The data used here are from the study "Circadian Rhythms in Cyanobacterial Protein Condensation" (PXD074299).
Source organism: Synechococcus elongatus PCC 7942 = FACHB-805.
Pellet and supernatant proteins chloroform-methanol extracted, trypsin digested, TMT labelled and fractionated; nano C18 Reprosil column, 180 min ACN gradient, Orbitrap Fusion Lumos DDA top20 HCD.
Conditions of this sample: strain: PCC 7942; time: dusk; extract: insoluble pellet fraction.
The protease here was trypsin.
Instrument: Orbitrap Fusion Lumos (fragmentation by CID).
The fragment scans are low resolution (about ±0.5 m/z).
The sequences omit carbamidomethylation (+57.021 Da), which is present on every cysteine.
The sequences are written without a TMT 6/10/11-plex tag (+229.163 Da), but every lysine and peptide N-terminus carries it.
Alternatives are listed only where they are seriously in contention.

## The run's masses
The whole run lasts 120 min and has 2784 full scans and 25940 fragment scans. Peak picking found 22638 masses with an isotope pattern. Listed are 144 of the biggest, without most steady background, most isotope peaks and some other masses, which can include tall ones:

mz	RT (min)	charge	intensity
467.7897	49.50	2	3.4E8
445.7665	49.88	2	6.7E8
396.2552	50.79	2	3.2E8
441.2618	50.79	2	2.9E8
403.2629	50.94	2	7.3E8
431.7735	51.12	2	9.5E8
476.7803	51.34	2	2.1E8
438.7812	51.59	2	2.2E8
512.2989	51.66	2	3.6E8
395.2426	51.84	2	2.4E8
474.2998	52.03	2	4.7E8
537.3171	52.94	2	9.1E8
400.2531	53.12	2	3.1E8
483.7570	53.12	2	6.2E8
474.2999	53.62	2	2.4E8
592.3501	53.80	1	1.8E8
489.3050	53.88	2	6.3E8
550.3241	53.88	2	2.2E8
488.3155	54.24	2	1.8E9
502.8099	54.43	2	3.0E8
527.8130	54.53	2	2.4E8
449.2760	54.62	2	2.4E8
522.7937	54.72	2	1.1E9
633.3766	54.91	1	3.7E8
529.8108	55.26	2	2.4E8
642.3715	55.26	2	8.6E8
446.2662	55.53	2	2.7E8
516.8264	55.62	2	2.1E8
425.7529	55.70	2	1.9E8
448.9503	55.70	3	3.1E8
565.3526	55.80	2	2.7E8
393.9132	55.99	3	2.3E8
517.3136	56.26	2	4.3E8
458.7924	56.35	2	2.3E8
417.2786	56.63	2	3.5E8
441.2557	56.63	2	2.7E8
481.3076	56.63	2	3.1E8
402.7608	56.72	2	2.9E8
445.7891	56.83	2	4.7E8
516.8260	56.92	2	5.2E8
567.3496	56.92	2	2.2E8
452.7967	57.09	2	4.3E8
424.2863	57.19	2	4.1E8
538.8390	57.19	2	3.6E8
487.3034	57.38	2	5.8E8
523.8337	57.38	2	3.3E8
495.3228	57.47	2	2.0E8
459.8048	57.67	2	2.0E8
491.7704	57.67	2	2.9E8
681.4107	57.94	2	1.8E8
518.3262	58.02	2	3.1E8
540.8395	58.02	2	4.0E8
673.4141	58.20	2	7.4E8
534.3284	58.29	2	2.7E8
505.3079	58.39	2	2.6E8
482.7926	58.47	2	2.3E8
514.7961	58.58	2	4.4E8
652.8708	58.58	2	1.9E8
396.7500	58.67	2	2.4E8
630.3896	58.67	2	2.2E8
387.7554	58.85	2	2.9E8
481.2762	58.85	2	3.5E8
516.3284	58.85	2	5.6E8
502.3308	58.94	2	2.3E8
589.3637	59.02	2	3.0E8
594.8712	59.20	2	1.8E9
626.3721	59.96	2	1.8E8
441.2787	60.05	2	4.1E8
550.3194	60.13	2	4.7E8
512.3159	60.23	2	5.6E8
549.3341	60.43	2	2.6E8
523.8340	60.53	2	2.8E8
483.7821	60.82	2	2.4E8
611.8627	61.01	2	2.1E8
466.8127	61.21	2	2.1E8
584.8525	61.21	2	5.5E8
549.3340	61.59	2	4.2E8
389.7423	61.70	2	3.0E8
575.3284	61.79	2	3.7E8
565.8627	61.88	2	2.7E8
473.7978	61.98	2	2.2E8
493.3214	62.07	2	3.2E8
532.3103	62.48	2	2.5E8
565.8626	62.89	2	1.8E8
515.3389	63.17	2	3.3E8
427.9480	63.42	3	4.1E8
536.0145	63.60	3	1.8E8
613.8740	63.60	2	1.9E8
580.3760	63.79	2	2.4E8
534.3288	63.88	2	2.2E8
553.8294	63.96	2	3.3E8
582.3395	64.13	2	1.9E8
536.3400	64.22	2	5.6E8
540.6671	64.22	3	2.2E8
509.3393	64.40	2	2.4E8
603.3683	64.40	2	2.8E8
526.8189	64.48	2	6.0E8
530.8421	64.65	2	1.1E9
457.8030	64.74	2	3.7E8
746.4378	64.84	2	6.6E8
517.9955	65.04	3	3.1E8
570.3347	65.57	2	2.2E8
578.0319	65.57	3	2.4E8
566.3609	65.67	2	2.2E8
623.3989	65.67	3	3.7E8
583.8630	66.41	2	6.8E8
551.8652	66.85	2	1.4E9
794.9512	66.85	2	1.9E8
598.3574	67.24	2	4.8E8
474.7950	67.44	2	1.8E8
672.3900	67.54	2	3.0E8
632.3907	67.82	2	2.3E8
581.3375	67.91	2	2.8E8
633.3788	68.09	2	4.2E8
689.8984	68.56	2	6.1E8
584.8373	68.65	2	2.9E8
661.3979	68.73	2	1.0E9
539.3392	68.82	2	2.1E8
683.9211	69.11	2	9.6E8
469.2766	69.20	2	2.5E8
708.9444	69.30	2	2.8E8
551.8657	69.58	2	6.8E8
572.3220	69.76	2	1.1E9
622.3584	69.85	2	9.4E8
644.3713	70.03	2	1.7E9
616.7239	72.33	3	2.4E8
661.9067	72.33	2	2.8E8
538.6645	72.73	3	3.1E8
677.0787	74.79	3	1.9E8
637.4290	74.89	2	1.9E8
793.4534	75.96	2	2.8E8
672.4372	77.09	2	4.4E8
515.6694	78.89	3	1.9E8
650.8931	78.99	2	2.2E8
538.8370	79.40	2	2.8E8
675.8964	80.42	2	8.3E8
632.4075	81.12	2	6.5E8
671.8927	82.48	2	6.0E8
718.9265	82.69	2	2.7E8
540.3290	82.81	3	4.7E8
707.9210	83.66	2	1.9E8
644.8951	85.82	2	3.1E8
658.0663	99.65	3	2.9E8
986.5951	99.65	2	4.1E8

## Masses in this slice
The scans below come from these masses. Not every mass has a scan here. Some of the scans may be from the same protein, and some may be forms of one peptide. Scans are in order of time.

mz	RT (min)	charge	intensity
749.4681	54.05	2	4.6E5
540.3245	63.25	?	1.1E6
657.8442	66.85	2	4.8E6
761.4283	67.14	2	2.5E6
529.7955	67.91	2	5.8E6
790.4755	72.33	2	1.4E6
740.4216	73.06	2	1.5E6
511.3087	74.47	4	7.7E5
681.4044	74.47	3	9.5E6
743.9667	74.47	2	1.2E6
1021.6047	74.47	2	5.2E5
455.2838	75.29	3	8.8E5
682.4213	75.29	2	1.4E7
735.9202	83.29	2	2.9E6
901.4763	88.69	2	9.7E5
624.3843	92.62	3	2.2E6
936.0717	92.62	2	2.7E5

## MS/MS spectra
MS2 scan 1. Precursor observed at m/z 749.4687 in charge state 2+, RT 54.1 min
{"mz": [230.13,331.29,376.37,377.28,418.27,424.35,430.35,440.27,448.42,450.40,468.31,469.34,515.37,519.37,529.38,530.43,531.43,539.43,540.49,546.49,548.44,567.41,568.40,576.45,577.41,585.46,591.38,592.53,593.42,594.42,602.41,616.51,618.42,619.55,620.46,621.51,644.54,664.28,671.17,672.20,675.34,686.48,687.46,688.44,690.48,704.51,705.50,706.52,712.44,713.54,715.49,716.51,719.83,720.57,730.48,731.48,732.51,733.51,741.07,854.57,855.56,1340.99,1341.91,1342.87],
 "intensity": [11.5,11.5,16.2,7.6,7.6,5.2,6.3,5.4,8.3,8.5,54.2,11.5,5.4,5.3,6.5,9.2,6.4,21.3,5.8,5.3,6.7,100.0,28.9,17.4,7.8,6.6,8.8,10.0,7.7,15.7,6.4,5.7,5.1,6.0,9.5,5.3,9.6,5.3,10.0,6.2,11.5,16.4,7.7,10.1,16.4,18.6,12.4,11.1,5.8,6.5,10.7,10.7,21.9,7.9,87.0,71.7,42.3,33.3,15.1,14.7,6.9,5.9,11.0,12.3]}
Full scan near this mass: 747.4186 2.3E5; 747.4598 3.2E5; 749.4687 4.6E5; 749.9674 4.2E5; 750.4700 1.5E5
Rank 1: GKPLAQAQAR 0.85
Protein: Probable small ribosomal subunit protein cS23 (mut3G, O05161)
Explained peaks: b2 (644.54); a2 (616.51); a3 (713.54); b4 or y8 (854.57)

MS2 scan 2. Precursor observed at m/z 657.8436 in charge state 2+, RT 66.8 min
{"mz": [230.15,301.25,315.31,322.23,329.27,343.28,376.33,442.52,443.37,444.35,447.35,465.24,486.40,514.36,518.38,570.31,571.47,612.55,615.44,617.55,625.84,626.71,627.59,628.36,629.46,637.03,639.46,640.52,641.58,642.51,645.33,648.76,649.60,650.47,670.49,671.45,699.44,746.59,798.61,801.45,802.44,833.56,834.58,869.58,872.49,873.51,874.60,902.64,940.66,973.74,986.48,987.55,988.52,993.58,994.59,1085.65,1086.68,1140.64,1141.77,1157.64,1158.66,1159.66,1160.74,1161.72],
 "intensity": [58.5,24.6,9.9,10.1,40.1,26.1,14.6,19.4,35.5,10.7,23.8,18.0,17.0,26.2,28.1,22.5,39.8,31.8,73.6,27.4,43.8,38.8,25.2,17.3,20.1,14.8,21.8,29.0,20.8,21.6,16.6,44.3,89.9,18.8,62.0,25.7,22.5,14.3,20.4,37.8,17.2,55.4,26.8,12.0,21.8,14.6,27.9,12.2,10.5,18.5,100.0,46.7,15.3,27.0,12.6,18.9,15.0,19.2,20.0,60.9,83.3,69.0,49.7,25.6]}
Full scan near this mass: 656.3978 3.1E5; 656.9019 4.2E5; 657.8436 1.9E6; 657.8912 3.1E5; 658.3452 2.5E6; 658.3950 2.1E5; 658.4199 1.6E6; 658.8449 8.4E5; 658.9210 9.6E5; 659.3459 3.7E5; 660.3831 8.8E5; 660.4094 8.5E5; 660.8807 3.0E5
Rank 1: VNAGVYCFR 0.99
Protein: Bifunctional protein GlmU (glmU, Q31RJ9)
Explained peaks: y2 (322.23); y4 (645.33); y6 (801.45); y7 (872.49); y8 (986.48); b1 (329.27); b2 (443.37); b3 (514.36); b4 (571.47); b5 (670.49); b6 (833.56); b7 (993.58); b8 (1140.64); y3-NH3 (465.24); a1 (301.25); a3 (486.40); a5 (642.51); precursor-H2O^2 (648.76); b2 iso1 (444.35); b5 iso1 (671.45); y6 iso1 (802.44); b6 iso1 (834.58); y7 iso1 (873.51); y8 iso1 (987.55); b7 iso1 (994.59)

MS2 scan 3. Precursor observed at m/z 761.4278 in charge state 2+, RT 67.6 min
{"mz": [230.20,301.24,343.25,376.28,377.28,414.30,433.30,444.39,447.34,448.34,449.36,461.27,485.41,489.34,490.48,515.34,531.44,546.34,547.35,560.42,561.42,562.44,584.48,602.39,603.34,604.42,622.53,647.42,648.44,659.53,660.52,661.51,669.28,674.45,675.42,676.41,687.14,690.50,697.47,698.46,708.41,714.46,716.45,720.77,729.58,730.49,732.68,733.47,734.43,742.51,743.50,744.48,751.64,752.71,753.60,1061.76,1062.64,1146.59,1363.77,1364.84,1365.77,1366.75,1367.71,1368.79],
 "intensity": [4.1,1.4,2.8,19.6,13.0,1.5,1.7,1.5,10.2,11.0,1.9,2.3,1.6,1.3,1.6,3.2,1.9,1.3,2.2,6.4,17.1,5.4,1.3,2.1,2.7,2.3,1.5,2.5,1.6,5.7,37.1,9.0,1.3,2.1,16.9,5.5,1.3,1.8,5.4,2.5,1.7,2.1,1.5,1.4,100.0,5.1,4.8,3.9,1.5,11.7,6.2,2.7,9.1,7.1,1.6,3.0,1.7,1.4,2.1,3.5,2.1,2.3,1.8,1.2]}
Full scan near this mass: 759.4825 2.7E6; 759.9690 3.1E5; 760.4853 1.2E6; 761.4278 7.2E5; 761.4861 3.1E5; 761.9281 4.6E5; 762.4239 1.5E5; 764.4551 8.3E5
Rank 1: LAAM[+15.9949]EAQWK 0.65
Protein: Cytochrome oxidase d subunit I (Synpcc7942_1767, Q31MC2), if the peptide is right
Explained peaks: y1 (376.28); b1 (343.25)

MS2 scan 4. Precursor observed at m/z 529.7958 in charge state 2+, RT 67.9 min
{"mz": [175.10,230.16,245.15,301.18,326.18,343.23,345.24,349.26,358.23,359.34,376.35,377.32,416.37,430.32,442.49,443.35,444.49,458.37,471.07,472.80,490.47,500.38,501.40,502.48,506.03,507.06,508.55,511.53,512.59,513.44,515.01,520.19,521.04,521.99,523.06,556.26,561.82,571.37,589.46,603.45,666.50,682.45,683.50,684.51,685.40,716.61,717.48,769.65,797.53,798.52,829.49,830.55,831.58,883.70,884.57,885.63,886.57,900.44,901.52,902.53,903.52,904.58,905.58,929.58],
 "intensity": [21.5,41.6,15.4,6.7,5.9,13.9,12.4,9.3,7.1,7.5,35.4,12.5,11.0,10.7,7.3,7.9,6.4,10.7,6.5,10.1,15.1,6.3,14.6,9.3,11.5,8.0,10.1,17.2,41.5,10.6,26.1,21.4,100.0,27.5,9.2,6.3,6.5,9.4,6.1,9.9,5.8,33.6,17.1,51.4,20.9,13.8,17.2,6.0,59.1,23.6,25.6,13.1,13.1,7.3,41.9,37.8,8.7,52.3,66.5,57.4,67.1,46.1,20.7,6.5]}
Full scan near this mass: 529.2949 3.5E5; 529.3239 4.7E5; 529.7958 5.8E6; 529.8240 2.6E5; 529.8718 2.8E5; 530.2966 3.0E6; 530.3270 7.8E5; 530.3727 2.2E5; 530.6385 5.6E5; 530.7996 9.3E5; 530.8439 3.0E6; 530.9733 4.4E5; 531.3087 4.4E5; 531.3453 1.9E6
Rank 1: FGSYLSR 0.90
Protein: Glycerophosphoryl diester phosphodiesterase membrane domain-containing protein (Synpcc7942_0383, Q31RA4)
Explained peaks: y1 (175.10); y6 (682.45); b1 (377.32); b4 (684.51); b5 (797.53); b6 (884.57); y3-NH3 (358.23); b2-H2O (416.37); b4-H2O (666.50); a1 (349.26); precursor-H2O^2 (521.04); y6 iso1 (683.50); b4 iso1 (685.40); b5 iso1 (798.52)

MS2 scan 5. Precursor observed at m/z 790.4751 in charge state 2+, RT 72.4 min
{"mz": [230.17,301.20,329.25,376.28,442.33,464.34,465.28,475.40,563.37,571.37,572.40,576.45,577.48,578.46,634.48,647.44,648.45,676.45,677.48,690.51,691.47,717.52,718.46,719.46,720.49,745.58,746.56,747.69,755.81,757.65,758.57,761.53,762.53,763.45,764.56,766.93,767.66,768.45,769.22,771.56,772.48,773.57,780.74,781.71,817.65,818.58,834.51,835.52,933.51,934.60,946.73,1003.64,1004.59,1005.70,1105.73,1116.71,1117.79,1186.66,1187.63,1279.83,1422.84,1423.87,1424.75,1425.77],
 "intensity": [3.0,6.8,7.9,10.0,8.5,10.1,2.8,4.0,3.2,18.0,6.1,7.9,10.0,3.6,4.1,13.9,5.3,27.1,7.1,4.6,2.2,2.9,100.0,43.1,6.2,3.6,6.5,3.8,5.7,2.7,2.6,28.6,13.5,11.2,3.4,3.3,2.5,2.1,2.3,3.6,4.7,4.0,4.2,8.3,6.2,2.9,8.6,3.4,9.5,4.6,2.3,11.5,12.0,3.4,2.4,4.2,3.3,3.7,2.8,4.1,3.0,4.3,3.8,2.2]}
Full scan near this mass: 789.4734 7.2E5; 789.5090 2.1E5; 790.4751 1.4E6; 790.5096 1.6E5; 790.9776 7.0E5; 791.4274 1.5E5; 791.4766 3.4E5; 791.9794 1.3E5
Rank 1: AYLGEAVATVK 0.99
Protein: DUF6816 domain-containing protein (Synpcc7942_0899, Q31PU0)
Explained peaks: y1 (376.28); y2 (475.40); y3 (576.45); y4 (647.44); y5 (746.56); y6 (817.65); y7 (946.73); y8 (1003.64); y9 (1116.71); y10 (1279.83); b1 (301.20); b2 (464.34); b3 (577.48); b4 (634.48); b6 (834.51); b7 (933.51); b8 (1004.59); b9 (1105.73); b5-H2O (745.58); b10-H2O (1186.66); precursor-H2O^2 (781.71); b2 iso1 (465.28); b3 iso1 (578.46); y4 iso1 (648.45); y5 iso1 (747.69); y6 iso1 (818.58); b6 iso1 (835.52); b7 iso1 (934.60); b8 iso1 (1005.70); y9 iso1 (1117.79); b10-H2O iso1 (1187.63)

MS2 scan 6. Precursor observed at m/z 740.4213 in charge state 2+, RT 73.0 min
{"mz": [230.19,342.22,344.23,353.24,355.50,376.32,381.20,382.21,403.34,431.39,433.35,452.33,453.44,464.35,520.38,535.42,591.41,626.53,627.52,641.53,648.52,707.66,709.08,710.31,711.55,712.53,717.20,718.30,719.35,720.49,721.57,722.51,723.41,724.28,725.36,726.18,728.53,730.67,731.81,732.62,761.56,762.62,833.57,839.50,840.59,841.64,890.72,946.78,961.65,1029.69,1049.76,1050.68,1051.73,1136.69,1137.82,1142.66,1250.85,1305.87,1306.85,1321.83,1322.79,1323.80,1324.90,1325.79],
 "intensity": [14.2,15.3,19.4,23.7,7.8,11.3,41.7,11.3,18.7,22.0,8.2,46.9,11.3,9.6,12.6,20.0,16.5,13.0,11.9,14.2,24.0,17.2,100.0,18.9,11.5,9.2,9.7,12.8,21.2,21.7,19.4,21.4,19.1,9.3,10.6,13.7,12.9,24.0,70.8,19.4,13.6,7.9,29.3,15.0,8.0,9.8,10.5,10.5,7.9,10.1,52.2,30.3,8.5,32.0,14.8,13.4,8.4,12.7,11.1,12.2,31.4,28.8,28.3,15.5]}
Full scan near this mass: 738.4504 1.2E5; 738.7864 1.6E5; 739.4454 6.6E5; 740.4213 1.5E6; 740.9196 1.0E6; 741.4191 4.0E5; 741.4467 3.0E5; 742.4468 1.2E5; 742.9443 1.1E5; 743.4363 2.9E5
Rank 1: NSPISLSTIYR 0.99
Protein: Ferric uptake regulation protein (fur, Q55244)
Explained peaks: y7 (839.50); y9 (1049.76); y10 (1136.69); b1 (344.23); b2 (431.39); b4 (641.53); b5 (728.53); b6 (841.64); b8 (1029.69); b9 (1142.66); b10 (1305.87); y3-H2O (433.35); y4-NH3 (535.42); a2 (403.34); precursor-H2O^2 (731.81); y7 iso1 (840.59); y9 iso1 (1050.68); y10 iso1 (1137.82); b10 iso1 (1306.85)

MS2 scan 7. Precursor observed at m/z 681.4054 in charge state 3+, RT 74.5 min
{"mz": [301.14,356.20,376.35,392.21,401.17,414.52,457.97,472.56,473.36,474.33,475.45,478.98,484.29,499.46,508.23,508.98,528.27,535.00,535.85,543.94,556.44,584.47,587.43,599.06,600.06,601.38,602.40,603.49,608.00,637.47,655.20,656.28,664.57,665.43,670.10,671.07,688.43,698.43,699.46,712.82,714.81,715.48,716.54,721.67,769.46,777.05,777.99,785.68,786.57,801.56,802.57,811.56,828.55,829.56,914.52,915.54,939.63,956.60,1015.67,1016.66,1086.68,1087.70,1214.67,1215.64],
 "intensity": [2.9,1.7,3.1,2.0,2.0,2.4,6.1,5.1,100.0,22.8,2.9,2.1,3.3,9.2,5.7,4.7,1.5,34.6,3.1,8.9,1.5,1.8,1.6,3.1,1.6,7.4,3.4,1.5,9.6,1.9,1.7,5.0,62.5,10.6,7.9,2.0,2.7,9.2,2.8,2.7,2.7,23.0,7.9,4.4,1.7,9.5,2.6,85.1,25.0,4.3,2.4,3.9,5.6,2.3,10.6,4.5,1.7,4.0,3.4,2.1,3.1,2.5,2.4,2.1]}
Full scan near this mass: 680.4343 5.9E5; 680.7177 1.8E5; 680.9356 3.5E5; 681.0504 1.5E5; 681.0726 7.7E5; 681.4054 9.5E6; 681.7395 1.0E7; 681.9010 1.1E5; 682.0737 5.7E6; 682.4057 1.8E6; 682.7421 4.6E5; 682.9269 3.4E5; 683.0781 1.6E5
Rank 1: SGAAATLLTAQLNQPK 0.99
Protein: Bifunctional protein GlmU (glmU, Q31RJ9)
Explained peaks: y1 (376.35); y2 (473.36); y3 (601.38); y4 (715.48); y5 (828.55); y6 (956.60); b5 (587.43); b6 (688.43); b7 (801.56); b8 (914.52); b8^2 (457.97); b9 (1015.67); b10 (1086.68); b10^2 (543.94); b11 (1214.67); b11^2 (608.00); b12^2 (664.57); b14^2 (785.68); y4-NH3 (698.43); y5-NH3 (811.56); b9-H2O^2 (499.46); b10-H2O^2 (535.00); y2 iso1 (474.33); y3 iso1 (602.40); y4-NH3 iso1 (699.46); y4 iso1 (716.54); b7 iso1 (802.57); y5 iso1 (829.56); b8 iso1 (915.54); b9 iso1 (1016.66); b10 iso1 (1087.70); b11 iso1 (1215.64)

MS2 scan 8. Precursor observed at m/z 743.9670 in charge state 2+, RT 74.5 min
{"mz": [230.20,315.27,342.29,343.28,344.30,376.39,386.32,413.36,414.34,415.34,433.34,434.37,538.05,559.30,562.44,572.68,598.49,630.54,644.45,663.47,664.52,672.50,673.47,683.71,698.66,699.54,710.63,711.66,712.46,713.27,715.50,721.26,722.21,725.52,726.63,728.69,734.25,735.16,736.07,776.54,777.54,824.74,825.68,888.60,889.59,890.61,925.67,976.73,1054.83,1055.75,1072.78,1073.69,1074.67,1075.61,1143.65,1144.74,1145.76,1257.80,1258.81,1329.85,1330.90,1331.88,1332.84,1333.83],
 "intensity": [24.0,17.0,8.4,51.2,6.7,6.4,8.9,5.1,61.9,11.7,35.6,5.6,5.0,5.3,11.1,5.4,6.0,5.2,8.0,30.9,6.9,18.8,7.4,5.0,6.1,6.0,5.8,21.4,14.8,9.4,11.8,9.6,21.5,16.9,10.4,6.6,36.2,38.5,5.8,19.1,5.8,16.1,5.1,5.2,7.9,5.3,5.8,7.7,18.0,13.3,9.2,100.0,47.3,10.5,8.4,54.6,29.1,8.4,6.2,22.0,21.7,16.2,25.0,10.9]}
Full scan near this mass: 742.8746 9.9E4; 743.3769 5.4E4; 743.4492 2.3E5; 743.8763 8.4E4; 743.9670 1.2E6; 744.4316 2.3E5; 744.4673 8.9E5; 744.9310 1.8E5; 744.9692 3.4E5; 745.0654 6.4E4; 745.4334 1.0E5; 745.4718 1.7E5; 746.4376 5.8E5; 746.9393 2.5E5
Rank 1: IAPSLLTEGK 0.99
Protein: IMP dehydrogenase related 2 (Synpcc7942_1831, Q31M58)
Explained peaks: y1 (376.39); y2 (433.34); y3 (562.44); y4 (663.47); y5 (776.54); y6 (889.59); y7 (976.73); y8 (1073.69); y9 (1144.74); b1 (343.28); b2 (414.34); b4 (598.49); b5 (711.66); b6 (824.74); b7 (925.67); b8 (1054.83); a1 (315.27); a2 (386.32); precursor-H2O^2 (735.16); y2 iso1 (434.37); y4 iso1 (664.52); y5 iso1 (777.54); b6 iso1 (825.68); y6 iso1 (890.61); b8 iso1 (1055.75); y8 iso1 (1074.67); y9 iso1 (1145.76)

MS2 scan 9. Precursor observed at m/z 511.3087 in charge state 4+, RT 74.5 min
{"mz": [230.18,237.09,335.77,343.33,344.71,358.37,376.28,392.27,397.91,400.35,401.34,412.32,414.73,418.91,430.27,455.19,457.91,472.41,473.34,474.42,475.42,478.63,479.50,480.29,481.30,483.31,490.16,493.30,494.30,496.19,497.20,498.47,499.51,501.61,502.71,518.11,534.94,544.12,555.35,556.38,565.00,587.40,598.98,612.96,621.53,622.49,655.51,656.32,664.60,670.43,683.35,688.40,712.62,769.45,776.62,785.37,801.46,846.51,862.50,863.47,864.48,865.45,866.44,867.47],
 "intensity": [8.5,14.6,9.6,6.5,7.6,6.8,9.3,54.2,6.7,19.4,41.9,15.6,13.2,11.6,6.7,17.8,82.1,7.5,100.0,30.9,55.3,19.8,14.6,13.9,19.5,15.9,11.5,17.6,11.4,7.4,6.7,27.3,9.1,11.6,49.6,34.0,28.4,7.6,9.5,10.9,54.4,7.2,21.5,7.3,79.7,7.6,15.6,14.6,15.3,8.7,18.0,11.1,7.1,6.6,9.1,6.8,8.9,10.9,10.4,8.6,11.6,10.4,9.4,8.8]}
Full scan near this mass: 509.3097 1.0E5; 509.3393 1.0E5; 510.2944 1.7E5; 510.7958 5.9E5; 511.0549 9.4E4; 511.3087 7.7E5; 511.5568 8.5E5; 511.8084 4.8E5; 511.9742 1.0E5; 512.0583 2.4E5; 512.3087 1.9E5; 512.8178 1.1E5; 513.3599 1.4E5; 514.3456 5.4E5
The same neutral mass as scan 7, in a different charge state and at about the same time. The peaks in common include scan 7's b6, b7, b8^2, b10^2, b12^2, b14^2, y1 and y2.
Rank 1: SGAAATLLTAQLNQPK 0.90
Protein: Bifunctional protein GlmU (glmU, Q31RJ9)
Explained peaks: y1 (376.28); y2 (473.34); y8^2 (565.00); y9^2 (621.53); b5 (587.40); b6 (688.40); b7 (801.46); b7^2 (401.34); b8^2 (457.91); b10^2 (544.12); b12^2 (664.60); b14^2 (785.37); b6-H2O (670.43); b10-H2O^2 (534.94); b11-H2O^2 (598.98); b12-H2O^2 (655.51); b13-H2O^2 (712.62); b14-H2O^2 (776.62); y2 iso1 (474.42)

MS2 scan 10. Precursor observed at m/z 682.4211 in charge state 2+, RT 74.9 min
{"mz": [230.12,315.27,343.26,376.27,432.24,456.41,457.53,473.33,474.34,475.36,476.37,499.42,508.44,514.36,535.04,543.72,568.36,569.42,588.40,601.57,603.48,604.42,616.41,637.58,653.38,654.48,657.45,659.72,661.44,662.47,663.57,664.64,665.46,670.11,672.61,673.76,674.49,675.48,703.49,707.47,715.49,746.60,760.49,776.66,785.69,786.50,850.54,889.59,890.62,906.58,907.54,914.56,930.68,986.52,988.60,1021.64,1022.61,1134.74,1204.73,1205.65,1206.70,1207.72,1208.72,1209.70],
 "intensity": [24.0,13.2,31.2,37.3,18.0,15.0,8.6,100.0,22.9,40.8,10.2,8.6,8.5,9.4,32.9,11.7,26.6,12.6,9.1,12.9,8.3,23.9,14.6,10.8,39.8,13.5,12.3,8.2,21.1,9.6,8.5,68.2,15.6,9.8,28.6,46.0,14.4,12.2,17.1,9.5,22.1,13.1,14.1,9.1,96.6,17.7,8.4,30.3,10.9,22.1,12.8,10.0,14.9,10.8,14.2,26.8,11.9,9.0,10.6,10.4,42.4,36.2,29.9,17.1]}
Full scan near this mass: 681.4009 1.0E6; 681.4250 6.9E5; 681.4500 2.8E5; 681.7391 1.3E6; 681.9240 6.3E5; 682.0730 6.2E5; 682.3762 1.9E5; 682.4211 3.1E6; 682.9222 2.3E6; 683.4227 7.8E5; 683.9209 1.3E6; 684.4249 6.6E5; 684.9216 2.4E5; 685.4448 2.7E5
Rank 1: IGNFVEVK 0.98
Protein: Bifunctional protein GlmU (glmU, Q31RJ9)
Explained peaks: y1 (376.27); y2 (475.36); y3 (604.42); y4 (703.49); y5 (850.54); y7 (1021.64); b1 (343.26); b3 (514.36); b4 (661.44); b5 (760.49); b6 (889.59); b7 (988.60); a1 (315.27); precursor-H2O^2 (673.76); y2 iso1 (476.37); b4 iso1 (662.47); b6 iso1 (890.62); y7 iso1 (1022.61)

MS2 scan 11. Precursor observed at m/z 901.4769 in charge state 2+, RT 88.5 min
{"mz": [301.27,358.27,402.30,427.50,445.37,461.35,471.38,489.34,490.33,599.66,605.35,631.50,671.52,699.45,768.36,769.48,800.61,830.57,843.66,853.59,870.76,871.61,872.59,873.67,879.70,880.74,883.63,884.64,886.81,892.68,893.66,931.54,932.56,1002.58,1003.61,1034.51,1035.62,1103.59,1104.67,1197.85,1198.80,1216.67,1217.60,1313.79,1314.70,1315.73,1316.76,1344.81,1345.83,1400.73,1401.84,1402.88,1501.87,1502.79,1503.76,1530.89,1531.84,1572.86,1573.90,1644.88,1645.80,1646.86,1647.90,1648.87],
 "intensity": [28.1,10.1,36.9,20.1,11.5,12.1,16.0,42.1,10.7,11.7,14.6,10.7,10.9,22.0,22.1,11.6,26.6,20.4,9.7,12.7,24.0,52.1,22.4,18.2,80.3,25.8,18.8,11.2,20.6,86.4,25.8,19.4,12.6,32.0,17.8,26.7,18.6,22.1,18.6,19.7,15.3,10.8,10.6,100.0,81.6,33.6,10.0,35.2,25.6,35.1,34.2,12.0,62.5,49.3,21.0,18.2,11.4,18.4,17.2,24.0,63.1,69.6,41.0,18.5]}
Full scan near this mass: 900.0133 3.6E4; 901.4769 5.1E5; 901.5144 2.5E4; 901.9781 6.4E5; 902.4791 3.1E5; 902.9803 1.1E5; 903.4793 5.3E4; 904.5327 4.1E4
Rank 1: ATSPLTAYYFWPR 0.99
Protein: Probable small ribosomal subunit protein cS23 (mut3G, O05161)
Explained peaks: y4 (605.35); y5 (768.36); y6 (931.54); y7 (1002.58); y8 (1103.59); y9 (1216.67); y10 (1313.79); y11 (1400.73); y12 (1501.87); b1 (301.27); b2 (402.30); b3 (489.34); b5 (699.45); b6 (800.61); b7 (871.61); b8 (1034.51); b9 (1197.85); b10 (1344.81); b11 (1530.89); b3-H2O (471.38); b7-H2O (853.59); a3 (461.35); a5 (671.52); precursor-H2O^2 (892.68); b3 iso1 (490.33); y5 iso1 (769.48); b7 iso1 (872.59); y6 iso1 (932.56); y7 iso1 (1003.61); b8 iso1 (1035.62); y8 iso1 (1104.67); b9 iso1 (1198.80); y10 iso1 (1314.70); b10 iso1 (1345.83); y11 iso1 (1401.84); y12 iso1 (1502.79); b11 iso1 (1531.84)

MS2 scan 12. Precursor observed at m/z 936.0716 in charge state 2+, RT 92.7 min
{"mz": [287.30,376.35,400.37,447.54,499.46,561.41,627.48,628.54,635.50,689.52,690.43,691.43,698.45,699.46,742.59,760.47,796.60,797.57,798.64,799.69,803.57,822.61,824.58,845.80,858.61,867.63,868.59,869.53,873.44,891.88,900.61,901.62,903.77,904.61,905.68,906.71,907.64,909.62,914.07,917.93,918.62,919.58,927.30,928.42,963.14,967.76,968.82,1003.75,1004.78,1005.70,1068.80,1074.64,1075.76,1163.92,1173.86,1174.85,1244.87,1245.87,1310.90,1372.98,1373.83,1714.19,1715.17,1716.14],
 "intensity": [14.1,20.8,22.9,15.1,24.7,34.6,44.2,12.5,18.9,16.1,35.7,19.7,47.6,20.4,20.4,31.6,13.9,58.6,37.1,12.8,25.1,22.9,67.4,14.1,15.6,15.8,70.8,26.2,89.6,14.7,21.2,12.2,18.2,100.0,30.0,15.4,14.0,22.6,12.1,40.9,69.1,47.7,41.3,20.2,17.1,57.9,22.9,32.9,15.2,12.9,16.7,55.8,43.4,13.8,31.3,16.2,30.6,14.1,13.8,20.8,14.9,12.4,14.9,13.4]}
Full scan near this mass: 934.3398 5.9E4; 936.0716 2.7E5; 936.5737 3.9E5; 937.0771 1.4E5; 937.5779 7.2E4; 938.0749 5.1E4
Rank 1: GLVQAVAVTIENAK 0.99
Protein: Anti-sigma K factor RskA C-terminal domain-containing protein (Synpcc7942_2005, Q31LN4)
Explained peaks: y1 (376.35); y2 (447.54); y3 (561.41); y4 (690.43); y5 (803.57); y6 (904.61); y7 (1003.75); y8 (1074.64); y9 (1173.86); y10 (1244.87); y11 (1372.98); b1 (287.30); b2 (400.37); b3 (499.46); b4 (627.48); b5 (698.45); b6 (797.57); b7 (868.59); b8 (967.76); b9 (1068.80); b11 (1310.90); precursor-H2O^2 (927.30); b4 iso1 (628.54); y4 iso1 (691.43); b5 iso1 (699.46); b6 iso1 (798.64); b7 iso1 (869.53); y6 iso1 (905.68); b8 iso1 (968.82); y7 iso1 (1004.78); y8 iso1 (1075.76); y9 iso1 (1174.85); y10 iso1 (1245.87); y11 iso1 (1373.83)

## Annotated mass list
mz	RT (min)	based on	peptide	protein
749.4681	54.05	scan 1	GKPLAQAQAR	mut3G
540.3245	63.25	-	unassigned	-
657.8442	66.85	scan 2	VNAGVYCFR	glmU
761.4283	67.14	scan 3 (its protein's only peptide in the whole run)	LAAM[+15.9949]EAQWK (uncertain)	Cytochrome oxidase d subunit I (Q31MC2), if the peptide is right (rests on one peptide)
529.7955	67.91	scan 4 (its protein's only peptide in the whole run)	FGSYLSR	Glycerophosphoryl diester phosphodiesterase membrane domain-containing protein (Q31RA4) (rests on one peptide)
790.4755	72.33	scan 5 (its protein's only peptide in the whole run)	AYLGEAVATVK	DUF6816 domain-containing protein (Q31PU0) (rests on one peptide)
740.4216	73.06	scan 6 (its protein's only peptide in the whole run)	NSPISLSTIYR	fur (rests on one peptide)
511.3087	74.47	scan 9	SGAAATLLTAQLNQPK	glmU
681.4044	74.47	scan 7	SGAAATLLTAQLNQPK	glmU
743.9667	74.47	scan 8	IAPSLLTEGK	IMP dehydrogenase related 2 (Q31M58)
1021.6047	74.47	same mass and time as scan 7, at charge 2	SGAAATLLTAQLNQPK	glmU
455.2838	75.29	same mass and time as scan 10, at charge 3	IGNFVEVK	glmU
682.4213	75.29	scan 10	IGNFVEVK	glmU
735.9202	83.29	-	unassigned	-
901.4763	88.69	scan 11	ATSPLTAYYFWPR	mut3G
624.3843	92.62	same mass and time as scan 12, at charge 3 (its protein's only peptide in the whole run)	GLVQAVAVTIENAK	Anti-sigma K factor RskA C-terminal domain-containing protein (Q31LN4) (rests on one peptide)
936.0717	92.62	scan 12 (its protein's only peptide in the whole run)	GLVQAVAVTIENAK	Anti-sigma K factor RskA C-terminal domain-containing protein (Q31LN4) (rests on one peptide)

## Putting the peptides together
- Scans 1 and 11: 2 peptides of Probable small ribosomal subunit protein cS23 (mut3G, O05161). These scans cover residues 39-51 and 93-102 of its 112 residues.
- Scans 2, 7, 9 and 10: 3 peptides of Bifunctional protein GlmU (glmU, Q31RJ9). These scans cover residues 122-137, 169-177 and 340-347 of its 452 residues.